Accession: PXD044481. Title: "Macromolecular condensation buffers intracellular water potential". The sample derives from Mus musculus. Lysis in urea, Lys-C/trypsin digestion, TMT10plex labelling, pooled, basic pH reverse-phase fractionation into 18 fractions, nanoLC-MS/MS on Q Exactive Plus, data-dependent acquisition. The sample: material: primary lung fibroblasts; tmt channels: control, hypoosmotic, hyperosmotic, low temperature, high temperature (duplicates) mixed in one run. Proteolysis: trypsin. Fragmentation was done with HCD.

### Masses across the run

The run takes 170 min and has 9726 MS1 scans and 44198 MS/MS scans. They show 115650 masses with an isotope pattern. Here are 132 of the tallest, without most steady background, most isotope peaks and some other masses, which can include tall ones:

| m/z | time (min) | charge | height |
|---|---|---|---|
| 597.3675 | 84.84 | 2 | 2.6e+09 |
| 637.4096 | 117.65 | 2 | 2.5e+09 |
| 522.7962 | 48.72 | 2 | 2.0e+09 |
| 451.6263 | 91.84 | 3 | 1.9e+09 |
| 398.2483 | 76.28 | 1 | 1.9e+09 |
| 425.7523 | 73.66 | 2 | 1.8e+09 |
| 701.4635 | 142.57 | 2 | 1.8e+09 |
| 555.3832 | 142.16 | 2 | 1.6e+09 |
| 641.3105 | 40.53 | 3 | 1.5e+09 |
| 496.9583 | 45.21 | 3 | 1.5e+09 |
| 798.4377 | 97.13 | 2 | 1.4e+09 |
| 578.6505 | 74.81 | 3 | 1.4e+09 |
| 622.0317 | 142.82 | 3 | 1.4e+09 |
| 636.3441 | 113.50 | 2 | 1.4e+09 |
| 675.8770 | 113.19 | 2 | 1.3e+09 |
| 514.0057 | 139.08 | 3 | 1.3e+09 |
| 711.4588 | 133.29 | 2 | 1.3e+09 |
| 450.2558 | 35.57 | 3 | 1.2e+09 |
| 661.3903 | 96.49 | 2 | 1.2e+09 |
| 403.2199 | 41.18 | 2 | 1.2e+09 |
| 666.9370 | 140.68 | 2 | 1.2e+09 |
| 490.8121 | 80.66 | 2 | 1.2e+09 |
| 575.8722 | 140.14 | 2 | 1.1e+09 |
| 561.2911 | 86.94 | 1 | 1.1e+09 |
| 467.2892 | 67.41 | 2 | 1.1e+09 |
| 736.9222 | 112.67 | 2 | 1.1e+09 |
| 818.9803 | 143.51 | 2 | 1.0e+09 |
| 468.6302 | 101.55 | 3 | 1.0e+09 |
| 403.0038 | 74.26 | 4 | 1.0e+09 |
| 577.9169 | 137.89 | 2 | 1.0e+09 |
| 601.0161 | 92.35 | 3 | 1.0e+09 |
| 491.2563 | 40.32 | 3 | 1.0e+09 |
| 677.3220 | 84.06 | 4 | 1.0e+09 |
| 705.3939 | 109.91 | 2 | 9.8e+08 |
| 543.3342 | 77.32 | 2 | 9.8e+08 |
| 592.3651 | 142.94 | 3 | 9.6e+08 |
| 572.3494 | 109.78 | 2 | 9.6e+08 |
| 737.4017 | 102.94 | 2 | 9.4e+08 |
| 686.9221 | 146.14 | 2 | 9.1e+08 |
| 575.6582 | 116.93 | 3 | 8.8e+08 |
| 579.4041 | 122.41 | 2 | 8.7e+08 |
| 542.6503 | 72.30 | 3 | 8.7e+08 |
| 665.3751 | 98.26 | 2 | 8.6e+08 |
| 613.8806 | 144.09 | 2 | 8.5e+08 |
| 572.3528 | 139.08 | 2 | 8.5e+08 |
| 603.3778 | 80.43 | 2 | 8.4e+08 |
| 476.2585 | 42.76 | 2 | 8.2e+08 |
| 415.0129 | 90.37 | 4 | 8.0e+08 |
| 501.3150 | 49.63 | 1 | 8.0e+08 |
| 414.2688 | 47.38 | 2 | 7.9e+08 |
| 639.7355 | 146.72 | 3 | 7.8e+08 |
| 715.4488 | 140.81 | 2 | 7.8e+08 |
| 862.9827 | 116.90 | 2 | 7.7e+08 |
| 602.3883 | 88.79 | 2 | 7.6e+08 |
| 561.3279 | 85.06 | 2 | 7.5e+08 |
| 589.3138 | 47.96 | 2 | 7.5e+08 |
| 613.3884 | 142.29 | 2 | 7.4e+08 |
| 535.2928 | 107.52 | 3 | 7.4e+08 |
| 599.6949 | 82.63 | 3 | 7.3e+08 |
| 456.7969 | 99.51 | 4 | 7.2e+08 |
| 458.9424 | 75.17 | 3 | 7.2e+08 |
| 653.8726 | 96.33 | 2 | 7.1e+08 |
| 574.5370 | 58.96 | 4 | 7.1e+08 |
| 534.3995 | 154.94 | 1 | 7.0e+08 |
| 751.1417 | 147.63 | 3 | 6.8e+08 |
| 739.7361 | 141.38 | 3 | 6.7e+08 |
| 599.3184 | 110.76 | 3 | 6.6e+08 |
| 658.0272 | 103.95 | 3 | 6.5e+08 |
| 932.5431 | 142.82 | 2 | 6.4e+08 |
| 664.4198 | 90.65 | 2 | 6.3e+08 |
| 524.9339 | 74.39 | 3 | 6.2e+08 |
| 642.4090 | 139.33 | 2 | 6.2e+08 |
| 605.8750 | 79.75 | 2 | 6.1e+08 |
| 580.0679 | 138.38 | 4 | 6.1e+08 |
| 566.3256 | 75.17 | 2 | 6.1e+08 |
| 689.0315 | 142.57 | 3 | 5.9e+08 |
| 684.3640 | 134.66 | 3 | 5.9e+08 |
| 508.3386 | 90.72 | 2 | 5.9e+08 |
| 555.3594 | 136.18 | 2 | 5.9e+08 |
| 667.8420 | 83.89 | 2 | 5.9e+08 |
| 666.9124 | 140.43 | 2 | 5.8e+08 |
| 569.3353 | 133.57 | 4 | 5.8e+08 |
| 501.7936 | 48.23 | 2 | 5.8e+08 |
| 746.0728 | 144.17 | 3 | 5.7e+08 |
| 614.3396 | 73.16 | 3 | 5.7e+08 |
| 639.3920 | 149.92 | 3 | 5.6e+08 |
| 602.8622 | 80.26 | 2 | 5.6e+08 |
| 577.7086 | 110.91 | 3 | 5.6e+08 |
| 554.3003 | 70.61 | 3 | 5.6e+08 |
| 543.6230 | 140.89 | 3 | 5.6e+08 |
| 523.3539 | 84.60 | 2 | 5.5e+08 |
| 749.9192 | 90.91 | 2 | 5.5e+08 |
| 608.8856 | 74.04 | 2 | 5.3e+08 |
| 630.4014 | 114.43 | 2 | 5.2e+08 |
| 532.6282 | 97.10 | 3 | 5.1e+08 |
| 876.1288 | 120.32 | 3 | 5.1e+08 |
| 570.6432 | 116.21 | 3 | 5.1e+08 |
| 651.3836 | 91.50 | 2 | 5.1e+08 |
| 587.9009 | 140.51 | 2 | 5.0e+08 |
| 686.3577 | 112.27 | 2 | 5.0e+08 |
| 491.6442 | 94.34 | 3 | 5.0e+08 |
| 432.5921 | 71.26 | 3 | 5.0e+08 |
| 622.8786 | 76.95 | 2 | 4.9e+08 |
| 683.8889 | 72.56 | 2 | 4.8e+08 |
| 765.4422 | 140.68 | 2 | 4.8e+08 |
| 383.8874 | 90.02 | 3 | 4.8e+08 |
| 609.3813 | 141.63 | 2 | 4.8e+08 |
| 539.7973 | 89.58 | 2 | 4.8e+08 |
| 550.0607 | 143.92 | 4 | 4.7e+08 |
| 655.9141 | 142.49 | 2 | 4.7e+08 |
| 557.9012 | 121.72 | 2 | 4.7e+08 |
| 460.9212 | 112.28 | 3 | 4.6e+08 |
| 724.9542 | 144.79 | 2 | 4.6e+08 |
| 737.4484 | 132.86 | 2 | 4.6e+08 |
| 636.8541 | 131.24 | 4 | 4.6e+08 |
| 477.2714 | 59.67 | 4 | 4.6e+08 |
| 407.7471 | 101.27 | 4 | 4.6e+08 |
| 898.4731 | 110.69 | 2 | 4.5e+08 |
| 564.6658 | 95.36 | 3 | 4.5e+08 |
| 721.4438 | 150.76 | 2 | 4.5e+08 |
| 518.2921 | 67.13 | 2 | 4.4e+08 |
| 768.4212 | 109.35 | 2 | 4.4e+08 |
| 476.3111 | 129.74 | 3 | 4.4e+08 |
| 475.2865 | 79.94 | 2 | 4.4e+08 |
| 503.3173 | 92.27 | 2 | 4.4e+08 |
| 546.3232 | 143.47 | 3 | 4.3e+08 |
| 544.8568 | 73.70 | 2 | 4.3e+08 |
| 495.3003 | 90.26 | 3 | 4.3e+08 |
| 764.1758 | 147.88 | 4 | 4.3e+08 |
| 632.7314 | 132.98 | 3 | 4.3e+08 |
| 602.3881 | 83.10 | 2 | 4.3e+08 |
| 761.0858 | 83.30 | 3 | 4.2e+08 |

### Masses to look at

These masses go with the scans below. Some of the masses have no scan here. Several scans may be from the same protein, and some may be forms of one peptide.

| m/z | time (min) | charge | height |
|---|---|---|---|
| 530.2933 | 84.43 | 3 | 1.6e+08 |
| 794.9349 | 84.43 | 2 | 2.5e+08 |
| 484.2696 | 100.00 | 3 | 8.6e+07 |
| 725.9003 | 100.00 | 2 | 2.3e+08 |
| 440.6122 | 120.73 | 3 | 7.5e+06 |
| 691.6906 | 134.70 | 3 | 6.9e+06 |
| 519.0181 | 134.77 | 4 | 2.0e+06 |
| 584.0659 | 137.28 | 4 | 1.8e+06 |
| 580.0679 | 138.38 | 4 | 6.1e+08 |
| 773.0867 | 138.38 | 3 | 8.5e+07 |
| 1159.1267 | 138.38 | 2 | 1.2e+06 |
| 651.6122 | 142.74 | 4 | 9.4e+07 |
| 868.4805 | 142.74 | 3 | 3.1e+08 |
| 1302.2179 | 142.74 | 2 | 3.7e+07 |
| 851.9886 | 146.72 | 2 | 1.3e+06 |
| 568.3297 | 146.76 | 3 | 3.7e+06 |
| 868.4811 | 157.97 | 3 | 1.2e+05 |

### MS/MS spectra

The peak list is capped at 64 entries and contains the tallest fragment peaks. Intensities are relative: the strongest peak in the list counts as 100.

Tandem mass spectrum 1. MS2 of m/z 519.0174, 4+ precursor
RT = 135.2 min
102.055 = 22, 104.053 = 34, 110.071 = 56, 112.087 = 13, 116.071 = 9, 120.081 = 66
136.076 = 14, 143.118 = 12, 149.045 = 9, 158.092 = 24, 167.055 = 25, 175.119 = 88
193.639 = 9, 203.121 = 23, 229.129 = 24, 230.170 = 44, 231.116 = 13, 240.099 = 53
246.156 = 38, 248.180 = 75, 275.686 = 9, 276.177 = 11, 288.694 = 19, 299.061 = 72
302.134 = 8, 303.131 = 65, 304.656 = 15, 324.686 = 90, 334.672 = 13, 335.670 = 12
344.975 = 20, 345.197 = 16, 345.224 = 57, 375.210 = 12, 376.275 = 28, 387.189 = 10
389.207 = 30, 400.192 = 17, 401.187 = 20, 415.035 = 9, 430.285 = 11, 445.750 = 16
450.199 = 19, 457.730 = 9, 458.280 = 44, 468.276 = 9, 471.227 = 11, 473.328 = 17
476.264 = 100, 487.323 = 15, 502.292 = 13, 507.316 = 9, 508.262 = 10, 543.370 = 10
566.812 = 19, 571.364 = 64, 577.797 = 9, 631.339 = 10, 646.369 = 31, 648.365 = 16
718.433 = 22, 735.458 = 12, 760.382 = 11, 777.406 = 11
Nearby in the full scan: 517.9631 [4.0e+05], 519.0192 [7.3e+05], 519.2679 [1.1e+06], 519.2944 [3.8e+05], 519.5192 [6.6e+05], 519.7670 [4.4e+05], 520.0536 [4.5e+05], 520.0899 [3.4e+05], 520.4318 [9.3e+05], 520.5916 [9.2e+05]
Marked peaks: {"175.12": "y1 +R", "246.16": "y2 +A", "345.22": "y3 +V", "476.26": "y4 +M", "646.37": "y6 +GI", "471.23": "y9(2+) +ASD[Cation:Na]", "193.64": "b1(2+) +[TMT6plex]-R", "648.37": "b3 +FD", "324.69": "b3(2+)", "777.41": "b4 +E", "389.21": "b4(2+)", "445.75": "b5(2+) +I", "502.29": "b6(2+) +L", "566.81": "b7(2+) +E", "158.09": "y1-NH3", "229.13": "y2-NH3", "631.34": "b3-NH3", "760.38": "b4-NH3", "203.12": "int. MV-CO", "231.12": "int. MV", "102.06": "imm(E)", "104.05": "imm(M)", "112.09": "imm(R-NH3)", "120.08": "imm(F)", "230.17": "intact tag"}
Sequence: [TMT6plex]-RFDEILEASDGIMVAR and a sodium ion in place of a proton (+21.982 Da), position not fixed by the fragments, probability 90%

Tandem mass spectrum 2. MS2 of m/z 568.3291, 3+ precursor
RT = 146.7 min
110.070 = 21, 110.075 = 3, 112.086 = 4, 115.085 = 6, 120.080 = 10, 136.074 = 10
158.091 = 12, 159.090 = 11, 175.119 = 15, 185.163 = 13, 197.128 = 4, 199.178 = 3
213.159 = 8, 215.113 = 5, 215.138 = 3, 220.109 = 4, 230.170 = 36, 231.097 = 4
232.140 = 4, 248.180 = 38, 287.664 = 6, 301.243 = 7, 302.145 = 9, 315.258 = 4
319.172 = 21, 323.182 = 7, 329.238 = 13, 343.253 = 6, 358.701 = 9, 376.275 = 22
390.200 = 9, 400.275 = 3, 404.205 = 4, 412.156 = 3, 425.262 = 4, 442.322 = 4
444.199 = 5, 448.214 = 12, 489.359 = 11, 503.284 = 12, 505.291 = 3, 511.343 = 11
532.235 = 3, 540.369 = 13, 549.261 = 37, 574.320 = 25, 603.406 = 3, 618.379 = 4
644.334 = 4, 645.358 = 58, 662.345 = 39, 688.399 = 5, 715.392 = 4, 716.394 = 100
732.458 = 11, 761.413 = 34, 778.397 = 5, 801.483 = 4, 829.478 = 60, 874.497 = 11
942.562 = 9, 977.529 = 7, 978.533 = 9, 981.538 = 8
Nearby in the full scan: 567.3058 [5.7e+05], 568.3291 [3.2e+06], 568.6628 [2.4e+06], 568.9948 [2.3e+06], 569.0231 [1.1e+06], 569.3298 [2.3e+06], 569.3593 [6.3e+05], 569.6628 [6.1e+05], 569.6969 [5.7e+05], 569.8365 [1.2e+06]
Marked peaks: {"175.12": "y1 +R", "232.14": "y2 +G", "319.17": "y3 +S", "448.21": "y4 +E", "549.26": "y5 +T", "662.35": "y6 +L", "761.41": "y7 +V", "874.50": "y8 +I", "390.20": "b1 +[TMT6plex]-C[Carbamidomethyl]", "503.28": "b2 +L", "574.32": "b3 +A", "645.36": "b4 +A", "716.39": "b5 +A", "829.48": "b6 +L", "942.56": "b7 +I", "158.09": "y1-NH3", "215.11": "y2-NH3", "302.15": "y3-NH3", "532.24": "y5-NH3", "644.33": "y6-H2O", "688.40": "a5", "801.48": "a6", "185.16": "int. IV-CO", "197.13": "int. LT-H2O", "213.16": "int. IV", "215.14": "int. LT", "231.10": "int. TE", "112.09": "imm(R-NH3)", "230.17": "intact tag"}
Sequence: [TMT6plex]-C[Carbamidomethyl]LAAALIVLTESGR, probability 99%

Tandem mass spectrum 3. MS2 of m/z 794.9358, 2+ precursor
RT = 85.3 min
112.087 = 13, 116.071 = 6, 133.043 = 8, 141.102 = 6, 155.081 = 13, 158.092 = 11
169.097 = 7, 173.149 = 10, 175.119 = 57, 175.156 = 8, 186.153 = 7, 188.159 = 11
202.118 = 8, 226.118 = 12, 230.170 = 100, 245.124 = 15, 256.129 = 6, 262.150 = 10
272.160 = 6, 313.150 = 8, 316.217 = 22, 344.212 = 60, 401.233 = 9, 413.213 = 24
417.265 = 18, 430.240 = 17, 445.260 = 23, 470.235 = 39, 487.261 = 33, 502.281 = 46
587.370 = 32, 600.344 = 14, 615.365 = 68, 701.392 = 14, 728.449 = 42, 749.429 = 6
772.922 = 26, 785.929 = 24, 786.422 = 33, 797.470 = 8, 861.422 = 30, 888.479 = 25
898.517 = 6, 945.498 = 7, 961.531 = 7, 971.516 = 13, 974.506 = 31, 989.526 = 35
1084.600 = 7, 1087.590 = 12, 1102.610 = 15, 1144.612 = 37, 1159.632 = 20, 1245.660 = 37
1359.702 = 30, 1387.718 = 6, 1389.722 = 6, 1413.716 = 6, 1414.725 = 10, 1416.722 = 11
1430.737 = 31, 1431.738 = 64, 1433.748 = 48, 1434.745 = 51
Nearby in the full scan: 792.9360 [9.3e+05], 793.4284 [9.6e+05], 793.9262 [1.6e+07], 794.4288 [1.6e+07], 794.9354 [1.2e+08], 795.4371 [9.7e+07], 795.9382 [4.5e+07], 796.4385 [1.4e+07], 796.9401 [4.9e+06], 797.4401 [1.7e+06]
Marked peaks: {"175.12": "y1 +R", "262.15": "y2 +S", "430.24": "y4 +PA", "487.26": "y5 +G", "600.34": "y6 +I", "701.39": "y7 +T", "861.42": "y8 +C[Carbamidomethyl]", "974.51": "y9 +I", "1087.59": "y10 +I", "1144.61": "y11 +G", "1245.66": "y12 +T", "344.21": "b1 +[TMT6plex]-N", "445.26": "b2 +T", "502.28": "b3 +G", "615.37": "b4 +I", "728.45": "b5 +I", "888.48": "b6 +C[Carbamidomethyl]", "989.53": "b7 +T", "1102.61": "b8 +I", "1159.63": "b9 +G", "158.09": "y1-NH3", "245.12": "y2-NH3", "413.21": "y4-NH3", "470.24": "y5-NH3", "971.52": "b7-H2O", "1084.60": "b8-H2O", "316.22": "a1", "417.27": "a2", "587.37": "a4", "961.53": "a7", "785.93": "precursor-H2O(2+)", "786.42": "precursor-NH3(2+)", "141.10": "int. PA-CO", "155.08": "int. GP", "169.10": "int. PA", "226.12": "int. GPA", "256.13": "int. PAS", "272.16": "int. TGI", "313.15": "int. GPAS", "112.09": "imm(R-NH3)", "133.04": "imm(C(cam))", "230.17": "intact tag"}
Sequence: [TMT6plex]-NTGIIC[Carbamidomethyl]TIGPASR, probability 99%

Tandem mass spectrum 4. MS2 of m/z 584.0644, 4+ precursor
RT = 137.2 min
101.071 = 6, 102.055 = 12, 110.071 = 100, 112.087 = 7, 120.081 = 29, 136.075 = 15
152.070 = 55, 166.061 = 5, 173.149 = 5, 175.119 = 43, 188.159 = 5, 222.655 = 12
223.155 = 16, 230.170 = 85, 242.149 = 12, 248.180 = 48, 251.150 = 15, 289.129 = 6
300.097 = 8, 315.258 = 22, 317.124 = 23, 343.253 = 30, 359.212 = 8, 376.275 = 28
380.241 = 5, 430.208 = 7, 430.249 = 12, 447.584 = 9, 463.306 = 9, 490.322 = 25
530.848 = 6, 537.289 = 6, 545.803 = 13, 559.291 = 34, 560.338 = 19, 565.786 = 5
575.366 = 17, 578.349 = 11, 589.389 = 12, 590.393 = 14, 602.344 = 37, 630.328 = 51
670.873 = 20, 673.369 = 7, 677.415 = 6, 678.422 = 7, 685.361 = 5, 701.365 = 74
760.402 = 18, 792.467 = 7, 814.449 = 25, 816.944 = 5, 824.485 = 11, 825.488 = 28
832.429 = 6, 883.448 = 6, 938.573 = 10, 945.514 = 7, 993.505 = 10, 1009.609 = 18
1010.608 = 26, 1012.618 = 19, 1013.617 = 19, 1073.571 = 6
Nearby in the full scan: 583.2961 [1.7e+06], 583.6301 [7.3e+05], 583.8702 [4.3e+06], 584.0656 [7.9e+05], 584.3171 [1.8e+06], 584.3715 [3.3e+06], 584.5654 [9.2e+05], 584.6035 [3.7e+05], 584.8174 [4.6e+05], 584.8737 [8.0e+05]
Marked peaks: none
Sequence: no confident match

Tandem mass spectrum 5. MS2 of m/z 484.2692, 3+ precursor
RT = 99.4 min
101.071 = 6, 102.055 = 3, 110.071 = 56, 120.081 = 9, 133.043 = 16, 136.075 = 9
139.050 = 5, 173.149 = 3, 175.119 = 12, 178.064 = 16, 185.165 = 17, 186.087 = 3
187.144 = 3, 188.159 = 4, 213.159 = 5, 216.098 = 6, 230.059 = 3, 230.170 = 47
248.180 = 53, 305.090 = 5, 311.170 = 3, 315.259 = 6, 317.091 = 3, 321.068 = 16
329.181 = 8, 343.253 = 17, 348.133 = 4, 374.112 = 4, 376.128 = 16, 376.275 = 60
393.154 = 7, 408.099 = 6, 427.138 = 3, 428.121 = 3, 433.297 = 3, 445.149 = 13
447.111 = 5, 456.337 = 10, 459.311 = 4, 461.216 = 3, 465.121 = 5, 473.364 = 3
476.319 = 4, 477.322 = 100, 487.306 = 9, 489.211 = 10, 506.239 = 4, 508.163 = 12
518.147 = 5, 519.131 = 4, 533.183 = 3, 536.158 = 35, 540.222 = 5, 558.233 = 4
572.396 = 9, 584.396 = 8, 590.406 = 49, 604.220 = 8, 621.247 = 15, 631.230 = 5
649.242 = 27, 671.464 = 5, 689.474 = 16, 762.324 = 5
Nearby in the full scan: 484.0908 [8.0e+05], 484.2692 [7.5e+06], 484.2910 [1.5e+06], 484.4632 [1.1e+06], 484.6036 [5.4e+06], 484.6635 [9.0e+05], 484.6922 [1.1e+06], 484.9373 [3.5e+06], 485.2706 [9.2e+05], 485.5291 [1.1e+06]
Marked peaks: {"376.28": "y1 +K[TMT6plex]", "477.32": "y2 +T", "590.41": "y3 +L", "689.47": "y4 +V", "321.07": "b2 +C[Carbamidomethyl]C[Carbamidomethyl]", "408.10": "b3 +S", "465.12": "b4 +G", "536.16": "b5 +A", "649.24": "b6 +I", "762.32": "b7 +I", "459.31": "y2-H2O", "572.40": "y3-H2O", "671.46": "y4-H2O", "447.11": "b4-H2O", "518.15": "b5-H2O", "631.23": "b6-H2O", "133.04": "a1", "508.16": "a5", "621.25": "a6", "185.17": "int. IV-CO", "213.16": "int. IV", "216.10": "int. SGA", "305.09": "int. C[Carbamidomethyl]SG", "329.18": "int. SGAI", "376.13": "int. C[Carbamidomethyl]SGA", "230.17": "intact tag"}
Sequence: C[Carbamidomethyl]C[Carbamidomethyl]SGAIIVLTK[TMT6plex], probability 99%

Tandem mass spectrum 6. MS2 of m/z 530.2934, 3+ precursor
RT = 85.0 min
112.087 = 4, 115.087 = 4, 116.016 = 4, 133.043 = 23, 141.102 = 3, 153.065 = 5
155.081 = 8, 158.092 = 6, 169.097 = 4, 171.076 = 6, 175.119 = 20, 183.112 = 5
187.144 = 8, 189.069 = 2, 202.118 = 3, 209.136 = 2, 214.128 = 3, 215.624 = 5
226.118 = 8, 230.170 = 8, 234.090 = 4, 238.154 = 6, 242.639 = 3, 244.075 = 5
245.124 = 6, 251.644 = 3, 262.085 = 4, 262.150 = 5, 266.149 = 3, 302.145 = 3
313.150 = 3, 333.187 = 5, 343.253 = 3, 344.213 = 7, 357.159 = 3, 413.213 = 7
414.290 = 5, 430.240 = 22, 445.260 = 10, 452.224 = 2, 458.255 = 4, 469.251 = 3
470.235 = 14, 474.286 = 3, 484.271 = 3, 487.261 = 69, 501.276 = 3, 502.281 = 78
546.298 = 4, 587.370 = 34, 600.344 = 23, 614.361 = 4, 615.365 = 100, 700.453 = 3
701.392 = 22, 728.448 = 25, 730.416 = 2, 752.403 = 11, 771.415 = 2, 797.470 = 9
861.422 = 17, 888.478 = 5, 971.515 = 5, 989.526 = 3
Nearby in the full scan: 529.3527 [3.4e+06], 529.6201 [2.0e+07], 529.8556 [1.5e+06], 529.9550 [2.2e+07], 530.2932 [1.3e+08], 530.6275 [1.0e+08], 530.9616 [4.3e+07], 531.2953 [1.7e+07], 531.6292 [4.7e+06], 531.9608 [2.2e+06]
Same neutral mass as scan 3, in a different charge state and at about the same time. Shared peaks include that scan's b7, y1, y2, y4, y5, y6, y7 and y8.
Marked peaks: {"175.12": "y1 +R", "262.15": "y2 +S", "333.19": "y3 +A", "430.24": "y4 +P", "215.62": "y4(2+)", "487.26": "y5 +G", "600.34": "y6 +I", "701.39": "y7 +T", "861.42": "y8 +C[Carbamidomethyl]", "344.21": "b1 +[TMT6plex]-N", "445.26": "b2 +T", "502.28": "b3 +G", "615.37": "b4 +I", "728.45": "b5 +I", "888.48": "b6 +C[Carbamidomethyl]", "989.53": "b7 +T", "158.09": "y1-NH3", "245.12": "y2-NH3", "413.21": "y4-NH3", "469.25": "y5-H2O", "470.24": "y5-NH3", "484.27": "b3-H2O", "971.52": "b7-H2O", "474.29": "a3", "587.37": "a4", "700.45": "a5", "141.10": "int. PA-CO", "155.08": "int. GP", "169.10": "int. PA", "226.12": "int. GPA", "234.09": "int. C[Carbamidomethyl]T-CO", "244.08": "int. C[Carbamidomethyl]T-H2O", "262.09": "int. C[Carbamidomethyl]T", "313.15": "int. GPAS", "112.09": "imm(R-NH3)", "133.04": "imm(C(cam))", "230.17": "intact tag"}
Sequence: [TMT6plex]-NTGIIC[Carbamidomethyl]TIGPASR, probability 99%

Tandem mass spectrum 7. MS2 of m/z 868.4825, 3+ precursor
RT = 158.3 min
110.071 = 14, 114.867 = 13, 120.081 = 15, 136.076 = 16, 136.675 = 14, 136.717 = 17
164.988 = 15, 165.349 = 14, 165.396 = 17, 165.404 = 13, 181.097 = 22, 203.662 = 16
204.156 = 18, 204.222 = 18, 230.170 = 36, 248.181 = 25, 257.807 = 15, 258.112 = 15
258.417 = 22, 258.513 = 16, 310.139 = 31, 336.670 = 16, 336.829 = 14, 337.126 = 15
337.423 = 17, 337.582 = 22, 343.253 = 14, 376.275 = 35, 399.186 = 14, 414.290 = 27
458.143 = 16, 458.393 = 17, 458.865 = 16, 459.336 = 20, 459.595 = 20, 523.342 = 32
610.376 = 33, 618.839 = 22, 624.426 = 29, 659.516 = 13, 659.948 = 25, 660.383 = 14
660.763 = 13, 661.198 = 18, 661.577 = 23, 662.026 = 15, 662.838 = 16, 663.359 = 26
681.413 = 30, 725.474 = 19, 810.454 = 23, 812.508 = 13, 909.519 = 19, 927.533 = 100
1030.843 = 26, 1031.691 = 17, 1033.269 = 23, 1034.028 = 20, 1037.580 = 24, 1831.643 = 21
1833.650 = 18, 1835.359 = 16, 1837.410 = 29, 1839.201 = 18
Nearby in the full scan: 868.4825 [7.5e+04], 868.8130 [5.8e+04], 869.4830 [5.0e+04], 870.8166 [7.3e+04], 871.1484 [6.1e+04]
Marked peaks: {"376.28": "y1 +K[TMT6plex]", "523.34": "y2 +F", "610.38": "y3 +S", "681.41": "y4 +A", "810.45": "y5 +E", "909.52": "y6 +V", "1037.58": "y8 +GA", "343.25": "b1 +[TMT6plex]-L", "414.29": "b2 +A", "624.43": "b4 +PI", "725.47": "b5 +T", "812.51": "b6 +S", "927.53": "b7 +D", "399.19": "int. PTEA", "120.08": "imm(F)", "230.17": "intact tag"}
Sequence: [TMT6plex]-LAPITSDPTEAAAVGAVEASFK[TMT6plex], probability 99%

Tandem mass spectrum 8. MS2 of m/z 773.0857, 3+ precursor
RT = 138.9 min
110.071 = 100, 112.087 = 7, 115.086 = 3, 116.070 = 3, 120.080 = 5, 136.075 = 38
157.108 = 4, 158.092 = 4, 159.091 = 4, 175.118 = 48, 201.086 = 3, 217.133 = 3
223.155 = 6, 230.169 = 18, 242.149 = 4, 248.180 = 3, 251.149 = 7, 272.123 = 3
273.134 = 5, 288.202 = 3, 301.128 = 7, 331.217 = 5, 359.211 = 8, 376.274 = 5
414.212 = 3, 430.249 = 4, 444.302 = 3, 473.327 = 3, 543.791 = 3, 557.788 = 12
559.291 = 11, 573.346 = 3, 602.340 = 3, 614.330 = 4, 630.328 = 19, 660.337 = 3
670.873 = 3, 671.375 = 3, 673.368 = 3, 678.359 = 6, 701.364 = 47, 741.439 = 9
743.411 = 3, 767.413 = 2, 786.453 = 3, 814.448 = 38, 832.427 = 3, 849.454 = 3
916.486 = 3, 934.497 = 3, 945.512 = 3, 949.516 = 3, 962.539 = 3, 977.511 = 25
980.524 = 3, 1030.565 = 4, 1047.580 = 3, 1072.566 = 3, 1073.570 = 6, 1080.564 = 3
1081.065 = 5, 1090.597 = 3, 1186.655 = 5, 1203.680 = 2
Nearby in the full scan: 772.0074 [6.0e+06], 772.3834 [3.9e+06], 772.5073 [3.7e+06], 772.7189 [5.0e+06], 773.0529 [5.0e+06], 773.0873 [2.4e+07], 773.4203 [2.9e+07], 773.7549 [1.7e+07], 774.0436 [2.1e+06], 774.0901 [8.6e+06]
Marked peaks: {"175.12": "y1 +R", "331.22": "y2 +R", "444.30": "y3 +L", "573.35": "y4 +E", "849.45": "y6 +FE", "962.54": "y7 +L", "1090.60": "y8 +Q", "1203.68": "y9 +L", "602.34": "y9(2+)", "670.87": "y10(2+) +H", "359.21": "b1 +[TMT6plex]-E", "430.25": "b2 +A", "559.29": "b3 +E", "630.33": "b4 +A", "701.36": "b5 +A", "814.45": "b6 +I", "977.51": "b7 +Y", "557.79": "b8(2+) +H", "614.33": "b9(2+) +L", "678.36": "b10(2+) +Q", "157.11": "y1-H2O", "158.09": "y1-NH3", "832.43": "y6-NH3", "945.51": "y7-NH3", "1073.57": "y8-NH3", "1186.66": "y9-NH3", "673.37": "a5", "786.45": "a6", "949.52": "a7", "767.41": "precursor-NH3(3+)", "201.09": "int. AE", "223.16": "int. HL-CO", "242.15": "int. LQ", "251.15": "int. HL", "272.12": "int. AEA", "273.13": "int. YH-CO", "301.13": "int. YH", "414.21": "int. IYH", "110.07": "imm(H)", "112.09": "imm(R-NH3)", "120.08": "imm(F)", "136.08": "imm(Y)", "230.17": "intact tag", "671.38": "y10(2+)+i"}
Sequence: [TMT6plex]-EAEAAIYHLQLFEELRR, probability 99%

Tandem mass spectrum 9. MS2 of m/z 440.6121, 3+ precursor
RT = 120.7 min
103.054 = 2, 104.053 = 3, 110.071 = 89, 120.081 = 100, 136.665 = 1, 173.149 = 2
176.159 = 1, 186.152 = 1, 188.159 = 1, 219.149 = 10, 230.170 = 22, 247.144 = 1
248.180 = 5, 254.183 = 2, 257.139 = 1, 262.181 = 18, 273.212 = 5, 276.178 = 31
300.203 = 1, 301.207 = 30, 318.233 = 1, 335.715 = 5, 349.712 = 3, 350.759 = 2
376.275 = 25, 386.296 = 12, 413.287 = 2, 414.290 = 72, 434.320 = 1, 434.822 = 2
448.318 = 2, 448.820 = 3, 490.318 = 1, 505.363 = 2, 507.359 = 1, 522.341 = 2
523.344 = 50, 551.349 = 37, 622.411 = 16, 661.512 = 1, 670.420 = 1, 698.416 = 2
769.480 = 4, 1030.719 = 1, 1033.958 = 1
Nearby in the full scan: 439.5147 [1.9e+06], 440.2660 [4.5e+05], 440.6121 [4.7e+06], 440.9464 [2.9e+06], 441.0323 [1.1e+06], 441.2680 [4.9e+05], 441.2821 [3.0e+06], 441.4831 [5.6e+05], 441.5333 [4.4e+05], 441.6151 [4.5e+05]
Marked peaks: {"376.28": "y1 +K[TMT6plex]", "523.34": "y2 +F", "622.41": "y3 +V", "769.48": "y4 +F", "301.21": "b1 +[TMT6plex]-A", "414.29": "b2 +L", "551.35": "b3 +H", "276.18": "b3(2+)", "698.42": "b4 +F", "349.71": "b4(2+)", "273.21": "a1", "386.30": "a2", "670.42": "a4", "219.15": "int. FV-CO", "247.14": "int. FV", "110.07": "imm(H)", "120.08": "imm(F)", "230.17": "intact tag"}
Sequence: [TMT6plex]-ALHFVFK[TMT6plex], probability 99%

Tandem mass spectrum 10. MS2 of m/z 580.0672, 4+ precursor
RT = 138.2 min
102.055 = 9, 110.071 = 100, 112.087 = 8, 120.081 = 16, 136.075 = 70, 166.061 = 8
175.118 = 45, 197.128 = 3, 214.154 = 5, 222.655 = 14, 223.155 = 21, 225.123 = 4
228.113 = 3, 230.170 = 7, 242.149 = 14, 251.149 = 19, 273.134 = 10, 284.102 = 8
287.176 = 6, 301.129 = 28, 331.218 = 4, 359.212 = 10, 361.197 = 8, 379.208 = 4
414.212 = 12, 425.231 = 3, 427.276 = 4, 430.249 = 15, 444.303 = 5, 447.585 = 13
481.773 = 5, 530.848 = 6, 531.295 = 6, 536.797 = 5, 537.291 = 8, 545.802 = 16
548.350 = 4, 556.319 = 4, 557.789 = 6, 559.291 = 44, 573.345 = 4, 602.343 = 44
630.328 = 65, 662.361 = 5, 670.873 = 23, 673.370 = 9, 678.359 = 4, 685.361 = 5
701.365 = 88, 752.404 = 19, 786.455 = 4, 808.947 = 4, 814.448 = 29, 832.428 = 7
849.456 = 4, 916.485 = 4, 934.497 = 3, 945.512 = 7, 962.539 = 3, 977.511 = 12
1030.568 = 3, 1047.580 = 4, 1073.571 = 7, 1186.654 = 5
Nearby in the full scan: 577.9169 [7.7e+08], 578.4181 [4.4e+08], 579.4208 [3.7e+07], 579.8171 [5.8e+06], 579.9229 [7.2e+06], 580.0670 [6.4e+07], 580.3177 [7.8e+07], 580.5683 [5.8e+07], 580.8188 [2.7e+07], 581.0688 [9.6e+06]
The same neutral mass as scan 8, in a different charge state. The peaks in common include that scan's y1, y2, y3, y4, y6, y7, y9(2+) and y10(2+).
Marked peaks: {"175.12": "y1 +R", "331.22": "y2 +R", "444.30": "y3 +L", "222.66": "y3(2+)", "573.35": "y4 +E", "287.18": "y4(2+)", "849.46": "y6 +FE", "425.23": "y6(2+)", "962.54": "y7 +L", "481.77": "y7(2+)", "545.80": "y8(2+) +Q", "602.34": "y9(2+) +L", "670.87": "y10(2+) +H", "447.59": "y10(3+)", "752.40": "y11(2+) +Y", "808.95": "y12(2+) +I", "359.21": "b1 +[TMT6plex]-E", "430.25": "b2 +A", "559.29": "b3 +E", "630.33": "b4 +A", "701.37": "b5 +A", "814.45": "b6 +I", "977.51": "b7 +Y", "557.79": "b8(2+) +H", "678.36": "b10(2+) +LQ", "427.28": "y3-NH3", "556.32": "y4-NH3", "685.36": "y5-NH3", "832.43": "y6-NH3", "945.51": "y7-NH3", "1073.57": "y8-NH3", "536.80": "y8-H2O(2+)", "537.29": "y8-NH3(2+)", "1186.65": "y9-NH3", "662.36": "y10-NH3(2+)", "531.30": "a3", "673.37": "a5", "786.46": "a6", "214.15": "int. LQ-CO", "223.16": "int. HL-CO", "242.15": "int. LQ", "251.15": "int. HL", "273.13": "int. YH-CO", "301.13": "int. YH", "379.21": "int. HLQ", "414.21": "int. IYH", "102.06": "imm(E)", "110.07": "imm(H)", "112.09": "imm(R-NH3)", "120.08": "imm(F)", "136.08": "imm(Y)", "230.17": "intact tag"}
Sequence: [TMT6plex]-EAEAAIYHLQLFEELRR, probability 99%

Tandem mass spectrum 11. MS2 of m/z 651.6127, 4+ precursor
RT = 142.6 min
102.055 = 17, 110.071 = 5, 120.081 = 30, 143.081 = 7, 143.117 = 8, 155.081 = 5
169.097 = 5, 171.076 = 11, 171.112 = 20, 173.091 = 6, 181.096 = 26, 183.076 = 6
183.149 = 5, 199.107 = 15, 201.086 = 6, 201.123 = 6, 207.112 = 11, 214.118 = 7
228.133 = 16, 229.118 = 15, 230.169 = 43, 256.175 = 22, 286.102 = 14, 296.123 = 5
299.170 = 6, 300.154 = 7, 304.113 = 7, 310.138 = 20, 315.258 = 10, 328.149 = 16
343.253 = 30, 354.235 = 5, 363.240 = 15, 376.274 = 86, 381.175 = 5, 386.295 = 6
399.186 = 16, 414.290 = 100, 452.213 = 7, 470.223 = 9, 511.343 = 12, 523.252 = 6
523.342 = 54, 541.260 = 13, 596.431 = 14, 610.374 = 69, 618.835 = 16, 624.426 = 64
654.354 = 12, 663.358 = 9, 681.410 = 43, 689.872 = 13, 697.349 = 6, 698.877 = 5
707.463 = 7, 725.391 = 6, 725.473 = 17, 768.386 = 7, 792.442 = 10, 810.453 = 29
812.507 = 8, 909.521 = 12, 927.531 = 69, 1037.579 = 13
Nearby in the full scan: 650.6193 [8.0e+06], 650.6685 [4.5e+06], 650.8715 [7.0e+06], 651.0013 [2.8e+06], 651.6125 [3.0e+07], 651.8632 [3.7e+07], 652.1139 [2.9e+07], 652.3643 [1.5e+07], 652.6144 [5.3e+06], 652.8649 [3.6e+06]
Same neutral mass as scan 7, at another charge, but 16 min earlier. The peaks in common include scan 7's b7, y1, y2, y3, y4, y5, y6 and y8.
Marked peaks: {"376.27": "y1 +K[TMT6plex]", "523.34": "y2 +F", "610.37": "y3 +S", "681.41": "y4 +A", "810.45": "y5 +E", "909.52": "y6 +V", "1037.58": "y8 +GA", "343.25": "b1 +[TMT6plex]-L", "414.29": "b2 +A", "511.34": "b3 +P", "624.43": "b4 +I", "725.47": "b5 +T", "812.51": "b6 +S", "927.53": "b7 +D", "792.44": "y5-H2O", "707.46": "b5-H2O", "315.26": "a1", "386.30": "a2", "596.43": "a4", "143.08": "int. AA", "143.12": "int. AV-CO", "169.10": "int. AP", "171.11": "int. AV", "173.09": "int. EA-CO", "181.10": "int. PT-H2O", "183.08": "int. EA-H2O", "199.11": "int. PT", "201.09": "int. EA", "201.12": "int. VE-CO", "214.12": "int. AAA", "228.13": "int. AVG", "229.12": "int. VE", "286.10": "int. TSD-H2O", "299.17": "int. AAVG", "300.15": "int. AVE", "304.11": "int. TSD", "310.14": "int. PTE-H2O", "328.15": "int. PTE", "399.19": "int. PTEA", "470.22": "int. PTEAA", "541.26": "int. PTEAAA", "102.06": "imm(E)", "120.08": "imm(F)", "230.17": "intact tag"}
Sequence: [TMT6plex]-LAPITSDPTEAAAVGAVEASFK[TMT6plex], probability 99%

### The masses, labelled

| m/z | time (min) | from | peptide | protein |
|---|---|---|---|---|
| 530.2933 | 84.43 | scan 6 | [TMT6plex]-NTGIIC[Carbamidomethyl]TIGPASR | Pkm |
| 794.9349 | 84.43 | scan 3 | [TMT6plex]-NTGIIC[Carbamidomethyl]TIGPASR | Pkm |
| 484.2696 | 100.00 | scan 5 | C[Carbamidomethyl]C[Carbamidomethyl]SGAIIVLTK[TMT6plex] | Pkm |
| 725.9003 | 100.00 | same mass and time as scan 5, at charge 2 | C[Carbamidomethyl]C[Carbamidomethyl]SGAIIVLTK[TMT6plex] | Pkm |
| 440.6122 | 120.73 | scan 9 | [TMT6plex]-ALHFVFK[TMT6plex] | Glod4 |
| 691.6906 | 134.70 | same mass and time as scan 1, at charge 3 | [TMT6plex]-RFDEILEASDGIMVAR plus a sodium ion in place of a proton (+21.982 Da), site not determined | Pkm |
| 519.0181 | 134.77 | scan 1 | [TMT6plex]-RFDEILEASDGIMVAR with a sodium ion in place of a proton (+21.982 Da) (unlocalised) | Pkm |
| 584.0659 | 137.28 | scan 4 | unknown | - |
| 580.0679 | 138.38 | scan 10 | [TMT6plex]-EAEAAIYHLQLFEELRR | Pkm |
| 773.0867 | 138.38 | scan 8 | [TMT6plex]-EAEAAIYHLQLFEELRR | Pkm |
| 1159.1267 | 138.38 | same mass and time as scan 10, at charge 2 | [TMT6plex]-EAEAAIYHLQLFEELRR | Pkm |
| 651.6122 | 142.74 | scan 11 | [TMT6plex]-LAPITSDPTEAAAVGAVEASFK[TMT6plex] | Pkm |
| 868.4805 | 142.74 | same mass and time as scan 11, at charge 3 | [TMT6plex]-LAPITSDPTEAAAVGAVEASFK[TMT6plex] | Pkm |
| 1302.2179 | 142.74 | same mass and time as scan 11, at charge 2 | [TMT6plex]-LAPITSDPTEAAAVGAVEASFK[TMT6plex] | Pkm |
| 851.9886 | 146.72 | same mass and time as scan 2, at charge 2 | [TMT6plex]-C[Carbamidomethyl]LAAALIVLTESGR | a variant or close relative of Pkm |
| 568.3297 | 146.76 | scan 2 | [TMT6plex]-C[Carbamidomethyl]LAAALIVLTESGR | a variant or close relative of Pkm |
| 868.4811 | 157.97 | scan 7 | [TMT6plex]-LAPITSDPTEAAAVGAVEASFK[TMT6plex] | Pkm |

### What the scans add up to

- Scans 1, 2, 3, 5, 6, 7, 8, 10 and 11: 6 peptides of Pyruvate kinase PKM (Pkm, P52480) or of its close relatives.